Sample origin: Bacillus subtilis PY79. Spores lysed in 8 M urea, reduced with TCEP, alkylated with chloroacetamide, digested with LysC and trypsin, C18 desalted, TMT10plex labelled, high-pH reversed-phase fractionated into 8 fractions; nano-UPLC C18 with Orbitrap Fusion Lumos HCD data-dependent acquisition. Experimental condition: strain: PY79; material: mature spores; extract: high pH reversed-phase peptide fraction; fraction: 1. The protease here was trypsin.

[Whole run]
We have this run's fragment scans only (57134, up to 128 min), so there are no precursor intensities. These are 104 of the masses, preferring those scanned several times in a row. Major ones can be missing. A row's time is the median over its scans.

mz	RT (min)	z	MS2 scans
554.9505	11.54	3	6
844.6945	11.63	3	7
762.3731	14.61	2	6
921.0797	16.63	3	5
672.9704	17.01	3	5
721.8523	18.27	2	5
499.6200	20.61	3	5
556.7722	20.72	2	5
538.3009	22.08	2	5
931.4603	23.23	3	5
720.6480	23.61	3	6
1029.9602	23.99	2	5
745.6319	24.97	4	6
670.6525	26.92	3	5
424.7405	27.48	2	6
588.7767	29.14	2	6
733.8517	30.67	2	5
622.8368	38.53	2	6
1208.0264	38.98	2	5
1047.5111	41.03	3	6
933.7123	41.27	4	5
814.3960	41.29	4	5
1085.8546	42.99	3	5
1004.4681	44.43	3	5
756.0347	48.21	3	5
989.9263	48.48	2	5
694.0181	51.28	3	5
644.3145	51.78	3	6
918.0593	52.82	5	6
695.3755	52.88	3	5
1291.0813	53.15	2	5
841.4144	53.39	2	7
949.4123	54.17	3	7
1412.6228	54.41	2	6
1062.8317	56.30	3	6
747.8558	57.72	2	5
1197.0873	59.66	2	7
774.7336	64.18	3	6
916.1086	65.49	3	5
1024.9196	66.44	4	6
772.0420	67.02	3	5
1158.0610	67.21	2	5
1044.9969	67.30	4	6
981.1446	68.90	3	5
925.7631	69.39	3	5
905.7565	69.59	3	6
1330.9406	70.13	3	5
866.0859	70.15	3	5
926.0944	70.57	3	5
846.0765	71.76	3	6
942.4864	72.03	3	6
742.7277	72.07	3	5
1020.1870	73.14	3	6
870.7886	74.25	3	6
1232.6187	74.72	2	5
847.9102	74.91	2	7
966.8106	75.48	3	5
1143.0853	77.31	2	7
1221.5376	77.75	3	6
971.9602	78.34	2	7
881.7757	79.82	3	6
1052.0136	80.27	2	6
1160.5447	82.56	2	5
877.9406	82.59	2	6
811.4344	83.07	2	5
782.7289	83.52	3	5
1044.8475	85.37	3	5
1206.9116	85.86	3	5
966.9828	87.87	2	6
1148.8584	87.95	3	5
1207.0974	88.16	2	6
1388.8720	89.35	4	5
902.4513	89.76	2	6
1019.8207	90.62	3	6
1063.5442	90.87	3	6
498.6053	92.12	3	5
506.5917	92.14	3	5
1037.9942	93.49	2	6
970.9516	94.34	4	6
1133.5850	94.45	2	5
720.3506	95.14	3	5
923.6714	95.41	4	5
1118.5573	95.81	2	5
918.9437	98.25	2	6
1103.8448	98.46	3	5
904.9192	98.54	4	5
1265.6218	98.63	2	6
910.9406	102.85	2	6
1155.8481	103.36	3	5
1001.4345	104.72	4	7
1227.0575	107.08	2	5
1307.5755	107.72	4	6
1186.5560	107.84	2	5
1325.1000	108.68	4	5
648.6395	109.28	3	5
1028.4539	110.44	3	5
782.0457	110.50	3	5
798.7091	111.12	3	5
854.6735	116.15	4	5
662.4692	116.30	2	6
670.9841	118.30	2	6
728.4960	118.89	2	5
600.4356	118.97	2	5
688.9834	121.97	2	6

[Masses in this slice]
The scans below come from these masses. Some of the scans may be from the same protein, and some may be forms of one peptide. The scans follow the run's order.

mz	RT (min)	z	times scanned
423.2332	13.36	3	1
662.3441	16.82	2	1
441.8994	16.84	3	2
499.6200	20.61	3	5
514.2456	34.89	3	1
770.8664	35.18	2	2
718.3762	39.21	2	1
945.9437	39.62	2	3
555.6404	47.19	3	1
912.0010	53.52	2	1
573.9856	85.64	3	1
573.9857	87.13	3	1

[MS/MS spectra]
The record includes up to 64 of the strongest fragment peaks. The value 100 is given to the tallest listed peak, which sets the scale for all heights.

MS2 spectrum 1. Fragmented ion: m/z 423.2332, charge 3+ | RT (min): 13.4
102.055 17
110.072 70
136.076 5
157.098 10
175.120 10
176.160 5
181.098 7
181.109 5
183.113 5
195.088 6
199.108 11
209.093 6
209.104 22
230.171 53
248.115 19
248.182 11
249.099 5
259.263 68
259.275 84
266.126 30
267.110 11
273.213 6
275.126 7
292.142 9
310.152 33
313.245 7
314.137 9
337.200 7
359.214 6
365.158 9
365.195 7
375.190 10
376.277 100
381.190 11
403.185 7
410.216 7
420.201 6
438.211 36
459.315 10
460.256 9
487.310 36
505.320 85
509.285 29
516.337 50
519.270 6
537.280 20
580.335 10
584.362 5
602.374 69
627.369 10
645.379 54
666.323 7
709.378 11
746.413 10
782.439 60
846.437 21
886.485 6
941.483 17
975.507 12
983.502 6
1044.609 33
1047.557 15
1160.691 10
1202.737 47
Suggested sequence: TAHAGVEPEK(+229.16) [confident, 99%]
Source protein: Uncharacterized protein YqjE (yqjE, P54542)
Peak assignments:
imm(E) 102.06
imm(H) 110.07
cleaved tag 230.17
internal HAG 266.13
b3-H2O 292.14
b3 310.15
internal HAGV 365.20
y1 376.28
b4 381.19
a5 410.22
b5-H2O 420.20
b5 438.21
y2-H2O 487.31
y2 505.32
a6 509.29
b6-H2O 519.27
b6 537.28
y3-H2O 584.36
y3 602.37
b7 666.32

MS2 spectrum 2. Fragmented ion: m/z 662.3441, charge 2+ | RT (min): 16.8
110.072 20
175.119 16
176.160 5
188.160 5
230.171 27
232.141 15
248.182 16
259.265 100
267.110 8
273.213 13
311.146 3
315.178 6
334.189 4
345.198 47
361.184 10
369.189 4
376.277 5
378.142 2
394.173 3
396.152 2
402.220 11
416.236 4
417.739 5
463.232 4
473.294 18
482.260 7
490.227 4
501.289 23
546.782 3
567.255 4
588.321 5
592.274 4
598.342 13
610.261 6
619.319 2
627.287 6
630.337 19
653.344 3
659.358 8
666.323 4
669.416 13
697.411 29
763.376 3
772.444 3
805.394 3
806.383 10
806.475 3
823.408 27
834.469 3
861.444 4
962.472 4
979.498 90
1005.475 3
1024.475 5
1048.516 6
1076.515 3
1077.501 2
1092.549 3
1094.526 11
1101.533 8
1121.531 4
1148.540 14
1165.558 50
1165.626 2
Suggested sequence: (+229.16)-N(+0.98)GVPVHEEGR [confident, 99%]
Source protein: Bis(5'-nucleosyl)-tetraphosphatase PrpE [asymmetrical] (prpE, O31614)
Peak assignments:
imm(H) 110.07
y1 175.12
cleaved tag 230.17
y2 232.14
internal HE 267.11
internal PVH 334.19
b1 345.20
y3 361.18
internal HEE-H2O 378.14
internal HEE 396.15
b2 402.22
b6^2 417.74
internal PVHE 463.23
a3 473.29
b7^2 482.26
y4 490.23
b3 501.29
b8^2 546.78
internal PVHEE 592.27
b4 598.34
y5-NH3 610.26
y5 627.29
precursor-H2O^2 653.34
a5 669.42
b5 697.41
y7-H2O 805.39
y7-NH3 806.38
a6 806.48
y7 823.41
b6 834.47
y9-NH3 962.47
y9 979.50
b8 1092.55

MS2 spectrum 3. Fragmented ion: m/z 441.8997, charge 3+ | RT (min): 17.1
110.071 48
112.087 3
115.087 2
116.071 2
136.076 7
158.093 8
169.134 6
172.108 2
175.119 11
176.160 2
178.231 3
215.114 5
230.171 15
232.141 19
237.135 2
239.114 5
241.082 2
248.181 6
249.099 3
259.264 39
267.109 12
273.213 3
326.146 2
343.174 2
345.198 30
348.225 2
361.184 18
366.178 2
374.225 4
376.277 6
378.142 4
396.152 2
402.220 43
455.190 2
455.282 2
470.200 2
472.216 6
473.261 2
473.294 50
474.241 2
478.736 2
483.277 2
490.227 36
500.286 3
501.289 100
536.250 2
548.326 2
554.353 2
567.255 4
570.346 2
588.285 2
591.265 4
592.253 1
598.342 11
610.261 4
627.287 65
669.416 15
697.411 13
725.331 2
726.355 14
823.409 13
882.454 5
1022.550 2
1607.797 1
Same neutral mass as scan 2, in a different charge state and at about the same time. The peaks in common include that scan's b4, b5, y1, y2, y3, y4, y5 and y7.
Suggested sequence: (+229.16)-N(+0.98)GVPVHEEGR [confident, 99%]
Source protein: Bis(5'-nucleosyl)-tetraphosphatase PrpE [asymmetrical] (prpE, O31614)
Peak assignments:
imm(H) 110.07
imm(R-NH3) 112.09
y1-NH3 158.09
y1 175.12
y2-NH3 215.11
cleaved tag 230.17
y2 232.14
internal VH 237.14
internal HE-CO 239.11
internal HE-H2O 249.10
internal HE 267.11
y3-H2O 343.17
b1 345.20
y3 361.18
internal VHE 366.18
a2 374.23
internal HEE-H2O 378.14
internal HEE 396.15
b2 402.22
y4-H2O 472.22
a3 473.29
b3-H2O 483.28
y4 490.23
b3 501.29
a4 570.35
b4 598.34
y5-NH3 610.26
y5 627.29
a5 669.42
b5 697.41
y6 726.36
y7 823.41

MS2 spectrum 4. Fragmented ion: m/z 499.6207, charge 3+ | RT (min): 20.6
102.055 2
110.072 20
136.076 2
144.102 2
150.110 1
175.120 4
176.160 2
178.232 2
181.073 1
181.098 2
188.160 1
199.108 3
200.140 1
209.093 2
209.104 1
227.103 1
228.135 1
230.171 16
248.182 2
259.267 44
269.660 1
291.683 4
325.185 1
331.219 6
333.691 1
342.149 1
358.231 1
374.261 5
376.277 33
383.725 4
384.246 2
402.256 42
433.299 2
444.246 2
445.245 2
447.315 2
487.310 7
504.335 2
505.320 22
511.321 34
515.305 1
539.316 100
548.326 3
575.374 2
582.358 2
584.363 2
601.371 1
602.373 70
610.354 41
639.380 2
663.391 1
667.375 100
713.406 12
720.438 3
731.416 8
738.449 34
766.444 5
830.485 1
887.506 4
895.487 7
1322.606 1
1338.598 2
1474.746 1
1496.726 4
Relative to scan 1, this peptide measures about 229.16 Da heavier. Shared peaks include that scan's y1, y2 and y3. Moved by the same mass: that scan's b3 to 539.32, b4 to 610.35, b5 to 667.38, b6 to 766.44, b7 to 895.49.
Suggested sequence: (+229.16)-TAHAGVEPEK(+229.16) [confident, 99%]
Source protein: Uncharacterized protein YqjE (yqjE, P54542)
Peak assignments:
imm(E) 102.06
imm(H) 110.07
internal EP-CO 199.11
internal EP-H2O 209.09
internal AH 209.10
internal EP 227.10
internal AGV 228.14
cleaved tag 230.17
b5-H2O^2 325.19
b1 331.22
a2 374.26
y1 376.28
b6^2 383.73
b2-H2O 384.25
b2 402.26
y2-H2O 487.31
y2 505.32
a3 511.32
b3 539.32
a4 582.36
y3-H2O 584.36
y3 602.37
b4 610.35
a5 639.38
b5 667.38
y4-H2O 713.41
y4 731.42
a6 738.45
b6 766.44
y5 830.49
y6 887.51
b7 895.49

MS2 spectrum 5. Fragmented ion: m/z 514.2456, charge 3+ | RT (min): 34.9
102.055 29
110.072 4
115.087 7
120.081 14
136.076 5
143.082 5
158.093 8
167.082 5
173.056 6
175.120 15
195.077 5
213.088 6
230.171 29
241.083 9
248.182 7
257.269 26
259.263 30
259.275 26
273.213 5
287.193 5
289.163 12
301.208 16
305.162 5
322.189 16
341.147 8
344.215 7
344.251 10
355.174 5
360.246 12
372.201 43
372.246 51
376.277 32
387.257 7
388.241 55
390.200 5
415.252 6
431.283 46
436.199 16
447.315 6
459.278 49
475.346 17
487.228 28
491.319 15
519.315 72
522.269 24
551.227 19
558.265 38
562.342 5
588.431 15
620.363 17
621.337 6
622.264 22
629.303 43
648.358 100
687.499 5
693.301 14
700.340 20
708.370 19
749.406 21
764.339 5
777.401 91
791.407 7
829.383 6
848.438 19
Suggested sequence: (+229.16)-AAFEEAAADM(+15.99)GGR [confident, 99%]
Source protein: Uncharacterized protein YqjE (yqjE, P54542)
Peak assignments:
imm(E) 102.06
imm(F) 120.08
y1-NH3 158.09
y1 175.12
cleaved tag 230.17
a1 273.21
y3 289.16
b1 301.21
a2 344.25
y4-CH4SO 372.20
b2 372.25
y4 436.20
y5-CH4SO 487.23
a3 491.32
b3 519.32
y5 551.23
y6-CH4SO 558.27
a4 620.36
y6 622.26
y7-CH4SO 629.30
b4 648.36
y7 693.30
y8-CH4SO 700.34
a5 749.41
y8 764.34
b5 777.40
y9-CH4SO 829.38
b6 848.44

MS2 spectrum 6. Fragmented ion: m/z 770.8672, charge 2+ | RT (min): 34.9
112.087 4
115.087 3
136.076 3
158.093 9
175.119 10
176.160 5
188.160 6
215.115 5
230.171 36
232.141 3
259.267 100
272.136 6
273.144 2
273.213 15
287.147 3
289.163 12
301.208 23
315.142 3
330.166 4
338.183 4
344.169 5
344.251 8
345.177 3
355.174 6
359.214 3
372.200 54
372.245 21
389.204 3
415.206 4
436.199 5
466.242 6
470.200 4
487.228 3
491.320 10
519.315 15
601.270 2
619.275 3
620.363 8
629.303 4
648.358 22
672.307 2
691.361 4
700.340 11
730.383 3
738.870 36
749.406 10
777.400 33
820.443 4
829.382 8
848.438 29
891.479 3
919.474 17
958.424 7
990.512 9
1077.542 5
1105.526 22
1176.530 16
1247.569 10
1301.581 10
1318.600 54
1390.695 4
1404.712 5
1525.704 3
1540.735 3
Same neutral mass as scan 5, in a different charge state and at about the same time. Shared peaks include that scan's b2, b3, b4, b5, b6, y1, y3 and y4.
Suggested sequence: (+229.16)-AAFEEAAADM(+15.99)GGR [confident, 99%]
Source protein: Uncharacterized protein YqjE (yqjE, P54542)
Peak assignments:
imm(R-NH3) 112.09
y1-NH3 158.09
y1 175.12
y2-NH3 215.12
cleaved tag 230.17
y2 232.14
y3-NH3 272.14
a1 273.21
y3 289.16
b1 301.21
a2 344.25
y4-CH4SO 372.20
b2 372.25
y4 436.20
y5-CH4SO 487.23
a3 491.32
b3 519.32
a4 620.36
y7-CH4SO 629.30
b4 648.36
y8-CH4SO 700.34
precursor-CH4SO^2 738.87
a5 749.41
b5 777.40
a6 820.44
y9-CH4SO 829.38
b6 848.44
a7 891.48
b7 919.47
y10-CH4SO 958.42
b8 990.51
y12-CH4SO 1176.53
precursor 1540.74

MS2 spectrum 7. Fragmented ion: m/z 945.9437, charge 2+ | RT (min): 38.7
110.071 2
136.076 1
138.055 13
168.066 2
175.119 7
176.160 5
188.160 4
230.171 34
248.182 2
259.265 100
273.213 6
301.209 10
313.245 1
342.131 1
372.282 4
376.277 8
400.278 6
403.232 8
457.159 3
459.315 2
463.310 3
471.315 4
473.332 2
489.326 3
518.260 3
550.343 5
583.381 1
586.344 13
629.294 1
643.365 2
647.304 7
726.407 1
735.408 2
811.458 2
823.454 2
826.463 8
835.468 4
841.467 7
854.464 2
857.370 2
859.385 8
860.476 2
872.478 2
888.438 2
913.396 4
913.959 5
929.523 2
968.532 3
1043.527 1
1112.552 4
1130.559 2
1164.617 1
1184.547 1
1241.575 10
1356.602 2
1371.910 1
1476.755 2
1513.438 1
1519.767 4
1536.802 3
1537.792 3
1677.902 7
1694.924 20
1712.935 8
Suggested sequence: (+229.16)-AVADGM(+15.99)IEPDEDVER [fairly confident, 90%]
Source protein: Probable glycolate oxidase iron-sulfur subunit (glcF, P94534)
Peak assignments:
y1 175.12
cleaved tag 230.17
a1 273.21
b1 301.21
internal EPD 342.13
a2 372.28
b2 400.28
y3 403.23
internal PDED 457.16
b3 471.32
y4 518.26
b4 586.34
y5-H2O 629.29
b5 643.37
y5 647.30
b6-CH4SO 726.41
y7 859.39
precursor-CH4SO^2 913.96
b8-CH4SO 968.53
y10-CH4SO 1184.55
y11-CH4SO 1241.58
y12-CH4SO 1356.60

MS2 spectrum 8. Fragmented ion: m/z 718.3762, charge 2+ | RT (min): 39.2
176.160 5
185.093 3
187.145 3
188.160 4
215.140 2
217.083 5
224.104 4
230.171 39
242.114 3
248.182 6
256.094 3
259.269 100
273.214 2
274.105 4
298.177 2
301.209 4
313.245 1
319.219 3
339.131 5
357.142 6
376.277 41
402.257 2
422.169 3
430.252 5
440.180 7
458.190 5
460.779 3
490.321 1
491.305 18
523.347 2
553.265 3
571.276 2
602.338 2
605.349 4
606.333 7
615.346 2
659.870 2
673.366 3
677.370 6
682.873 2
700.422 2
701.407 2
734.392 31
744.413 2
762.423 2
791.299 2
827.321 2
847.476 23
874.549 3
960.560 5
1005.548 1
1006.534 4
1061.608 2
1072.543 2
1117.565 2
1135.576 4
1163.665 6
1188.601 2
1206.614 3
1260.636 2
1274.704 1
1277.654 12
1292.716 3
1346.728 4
Suggested sequence: TDGTTILGADDK(+229.16) [confident, 99%]
Source protein: Uncharacterized protein YqjE (yqjE, P54542)
Peak assignments:
b2 217.08
cleaved tag 230.17
b3-H2O 256.09
b3 274.11
b4-H2O 357.14
y1 376.28
b5-H2O 458.19
y2 491.31
b6-H2O 571.28
y3 606.33
y4 677.37
y5 734.39
y6 847.48
y7 960.56
y8 1061.61

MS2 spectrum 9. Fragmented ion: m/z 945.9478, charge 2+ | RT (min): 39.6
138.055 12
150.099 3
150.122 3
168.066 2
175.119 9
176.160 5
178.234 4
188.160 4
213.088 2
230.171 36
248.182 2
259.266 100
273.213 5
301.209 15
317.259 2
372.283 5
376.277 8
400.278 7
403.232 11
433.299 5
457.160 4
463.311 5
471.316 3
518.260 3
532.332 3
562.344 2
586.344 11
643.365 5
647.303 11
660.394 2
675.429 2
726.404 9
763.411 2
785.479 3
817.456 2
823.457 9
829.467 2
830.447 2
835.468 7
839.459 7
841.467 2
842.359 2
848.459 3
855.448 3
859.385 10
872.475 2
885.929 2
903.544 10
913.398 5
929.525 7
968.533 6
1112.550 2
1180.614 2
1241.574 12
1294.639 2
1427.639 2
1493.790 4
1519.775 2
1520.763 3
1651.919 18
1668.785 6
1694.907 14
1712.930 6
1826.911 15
Same precursor as scan 7. Recurring here: that scan's b3, b4, b5, y1, y3, y4, y5 and y7.
Suggested sequence: (+229.16)-AVADGM(+15.99)IEPDEDVER [confident, 99%]
Source protein: Probable glycolate oxidase iron-sulfur subunit (glcF, P94534)
Peak assignments:
y1 175.12
cleaved tag 230.17
a1 273.21
b1 301.21
a2 372.28
b2 400.28
y3 403.23
internal PDED 457.16
b3 471.32
y4 518.26
b4 586.34
b5 643.37
y5 647.30
b6-CH4SO 726.40
y7-NH3 842.36
y7 859.39
b8-CH4SO 968.53
b10-CH4SO 1180.61
y11-CH4SO 1241.57
y13-CH4SO 1427.64

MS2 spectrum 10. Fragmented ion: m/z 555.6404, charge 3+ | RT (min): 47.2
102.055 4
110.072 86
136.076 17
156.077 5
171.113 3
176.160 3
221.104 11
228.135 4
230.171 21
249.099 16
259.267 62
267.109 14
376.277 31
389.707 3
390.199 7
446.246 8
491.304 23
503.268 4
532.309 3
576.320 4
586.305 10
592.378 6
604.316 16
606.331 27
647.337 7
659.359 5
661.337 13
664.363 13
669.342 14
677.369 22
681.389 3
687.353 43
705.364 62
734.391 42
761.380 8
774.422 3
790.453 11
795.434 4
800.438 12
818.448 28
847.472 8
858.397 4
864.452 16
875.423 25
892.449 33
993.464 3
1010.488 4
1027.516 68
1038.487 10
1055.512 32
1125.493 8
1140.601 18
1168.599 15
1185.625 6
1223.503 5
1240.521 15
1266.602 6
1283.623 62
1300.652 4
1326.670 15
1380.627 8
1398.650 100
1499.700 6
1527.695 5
Compared with scan 8, the neutral mass is about 229.16 Da heavier. Shared peaks include that scan's y1, y2, y3, y4, y5 and y6. Shifted by that mass: that scan's b2 to 446.25, b3 to 503.27.
Suggested sequence: (+229.16)-TDGTTILGADDK(+229.16) [confident, 99%]
Source protein: Uncharacterized protein YqjE (yqjE, P54542)
Peak assignments:
cleaved tag 230.17
y1 376.28
b2 446.25
y2 491.30
b3 503.27
a4 576.32
b4-H2O 586.31
b4 604.32
y3 606.33
y4-H2O 659.36
y4 677.37
b5-H2O 687.35
b5 705.36
y5 734.39
a6 790.45
b6-H2O 800.44
b6 818.45
y6 847.47

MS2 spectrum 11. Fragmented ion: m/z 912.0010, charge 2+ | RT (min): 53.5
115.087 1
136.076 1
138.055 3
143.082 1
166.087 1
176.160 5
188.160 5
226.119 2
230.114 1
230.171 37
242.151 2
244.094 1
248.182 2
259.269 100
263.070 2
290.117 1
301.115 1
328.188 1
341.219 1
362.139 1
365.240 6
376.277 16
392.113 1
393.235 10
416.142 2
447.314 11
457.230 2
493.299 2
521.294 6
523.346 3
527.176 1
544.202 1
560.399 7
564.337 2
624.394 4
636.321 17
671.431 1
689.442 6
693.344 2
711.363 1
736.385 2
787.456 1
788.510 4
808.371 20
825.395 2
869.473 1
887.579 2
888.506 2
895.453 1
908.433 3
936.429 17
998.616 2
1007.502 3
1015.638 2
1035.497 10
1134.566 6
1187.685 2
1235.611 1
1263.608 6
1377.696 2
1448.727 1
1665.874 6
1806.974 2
Suggested sequence: (+229.16)-YQDGDQVVEIAK(+229.16) [confident, 99%]
Source protein: Uncharacterized protein YqjE (yqjE, P54542)
Peak assignments:
imm(Y) 136.08
cleaved tag 230.17
internal QD 244.09
internal QDG 301.12
internal VVE 328.19
a1 365.24
y1 376.28
b1 393.24
internal QDGD 416.14
y2 447.31
a2 493.30
b2 521.29
y3 560.40
b3 636.32
y4-H2O 671.43
y4 689.44
b4 693.34
y5 788.51
b5 808.37
y6 887.58
a6 908.43
b6 936.43
y7-NH3 998.62
a7 1007.50
y7 1015.64
b7 1035.50
b8 1134.57
y9 1187.69
a9 1235.61
b9 1263.61

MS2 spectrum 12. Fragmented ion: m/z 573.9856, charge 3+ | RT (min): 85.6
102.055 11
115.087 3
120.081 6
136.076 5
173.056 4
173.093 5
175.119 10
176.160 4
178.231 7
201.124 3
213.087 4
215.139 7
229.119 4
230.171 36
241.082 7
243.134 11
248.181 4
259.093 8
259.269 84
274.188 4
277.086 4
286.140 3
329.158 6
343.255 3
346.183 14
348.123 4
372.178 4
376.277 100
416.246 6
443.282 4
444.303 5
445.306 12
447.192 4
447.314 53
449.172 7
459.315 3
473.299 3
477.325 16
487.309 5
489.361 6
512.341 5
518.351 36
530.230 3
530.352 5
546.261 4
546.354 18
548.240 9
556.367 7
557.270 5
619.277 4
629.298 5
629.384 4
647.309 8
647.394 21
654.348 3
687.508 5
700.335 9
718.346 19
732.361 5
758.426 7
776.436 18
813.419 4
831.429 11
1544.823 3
Suggested sequence: TAEM(+15.99)VVAIIEEAAK(+229.16) [confident, 99%]
Source protein: Uncharacterized protein YqjE (yqjE, P54542)
Peak assignments:
imm(E) 102.06
b2 173.09
internal IE-CO 215.14
cleaved tag 230.17
internal EE-H2O 241.08
internal IE 243.13
internal EE 259.09
internal EM(+15.99) 277.09
internal M(+15.99)VV 346.18
internal AEM(+15.99) 348.12
internal IEE 372.18
y1 376.28
internal AEM(+15.99)V 447.19
y2 447.31
b4 449.17
y3 518.35
b5-H2O 530.23
b5 548.24
b6-H2O 629.30
y4-H2O 629.38
b6 647.31
y4 647.39
b7-CH4SO 654.35
b7-H2O 700.34
b7 718.35
y5-H2O 758.43
y5 776.44
b8-H2O 813.42
b8 831.43

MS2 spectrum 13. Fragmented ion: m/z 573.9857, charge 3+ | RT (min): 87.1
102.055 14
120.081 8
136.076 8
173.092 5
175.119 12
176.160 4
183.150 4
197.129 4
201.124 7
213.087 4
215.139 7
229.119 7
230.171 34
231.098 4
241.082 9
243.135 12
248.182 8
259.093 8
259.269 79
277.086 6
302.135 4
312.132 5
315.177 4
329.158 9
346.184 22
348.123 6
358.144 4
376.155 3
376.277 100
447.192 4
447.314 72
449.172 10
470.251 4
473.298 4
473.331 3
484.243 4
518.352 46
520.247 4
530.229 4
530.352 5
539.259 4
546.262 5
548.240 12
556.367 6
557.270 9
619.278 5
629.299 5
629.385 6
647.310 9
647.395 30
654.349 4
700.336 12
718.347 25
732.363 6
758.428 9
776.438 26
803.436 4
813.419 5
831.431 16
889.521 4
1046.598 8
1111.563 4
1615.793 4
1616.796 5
The same precursor as scan 12. The peaks in common include that scan's b6, b7, b8, y1, y2, y3, y4 and y5.
Suggested sequence: TAEM(+15.99)VVAIIEEAAK(+229.16) [confident, 99%]
Source protein: Uncharacterized protein YqjE (yqjE, P54542)
Peak assignments:
imm(E) 102.06
b2 173.09
internal IE-CO 215.14
cleaved tag 230.17
internal EE-CO 231.10
internal EE-H2O 241.08
internal IE 243.14
internal EE 259.09
internal EM(+15.99) 277.09
b3 302.14
internal M(+15.99)VV 346.18
internal AEM(+15.99) 348.12
internal EM(+15.99)V-H2O 358.14
internal EM(+15.99)V 376.16
y1 376.28
internal AEM(+15.99)V 447.19
y2 447.31
b4 449.17
b5-CH4SO 484.24
y3 518.35
a5 520.25
b5-H2O 530.23
b5 548.24
b6-H2O 629.30
y4-H2O 629.39
b6 647.31
y4 647.40
b7-CH4SO 654.35
b7-H2O 700.34
b7 718.35
y5-H2O 758.43
y5 776.44
a8 803.44
b8-H2O 813.42
b8 831.43
y6 889.52

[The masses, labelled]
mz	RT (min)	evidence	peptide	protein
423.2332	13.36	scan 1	TAHAGVEPEK(+229.16)	yqjE
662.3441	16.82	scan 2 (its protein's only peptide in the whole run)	(+229.16)-N(+0.98)GVPVHEEGR	prpE (rests on one peptide)
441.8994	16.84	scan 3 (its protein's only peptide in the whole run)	(+229.16)-N(+0.98)GVPVHEEGR	prpE (rests on one peptide)
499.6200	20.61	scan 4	(+229.16)-TAHAGVEPEK(+229.16)	yqjE
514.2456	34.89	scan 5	(+229.16)-AAFEEAAADM(+15.99)GGR	yqjE
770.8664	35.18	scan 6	(+229.16)-AAFEEAAADM(+15.99)GGR	yqjE
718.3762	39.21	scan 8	TDGTTILGADDK(+229.16)	yqjE
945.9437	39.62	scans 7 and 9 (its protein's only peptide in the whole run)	(+229.16)-AVADGM(+15.99)IEPDEDVER	glcF (rests on one peptide)
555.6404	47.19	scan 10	(+229.16)-TDGTTILGADDK(+229.16)	yqjE
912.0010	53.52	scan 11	(+229.16)-YQDGDQVVEIAK(+229.16)	yqjE
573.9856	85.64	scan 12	TAEM(+15.99)VVAIIEEAAK(+229.16)	yqjE
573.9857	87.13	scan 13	TAEM(+15.99)VVAIIEEAAK(+229.16)	yqjE

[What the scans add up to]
- Scans 1, 4, 5, 6, 8, 10, 11, 12 and 13: 5 peptides of Uncharacterized protein YqjE (yqjE, P54542). These scans cover residues 97-108, 189-198, 265-277, 291-302 and 358-371 of its 371 residues.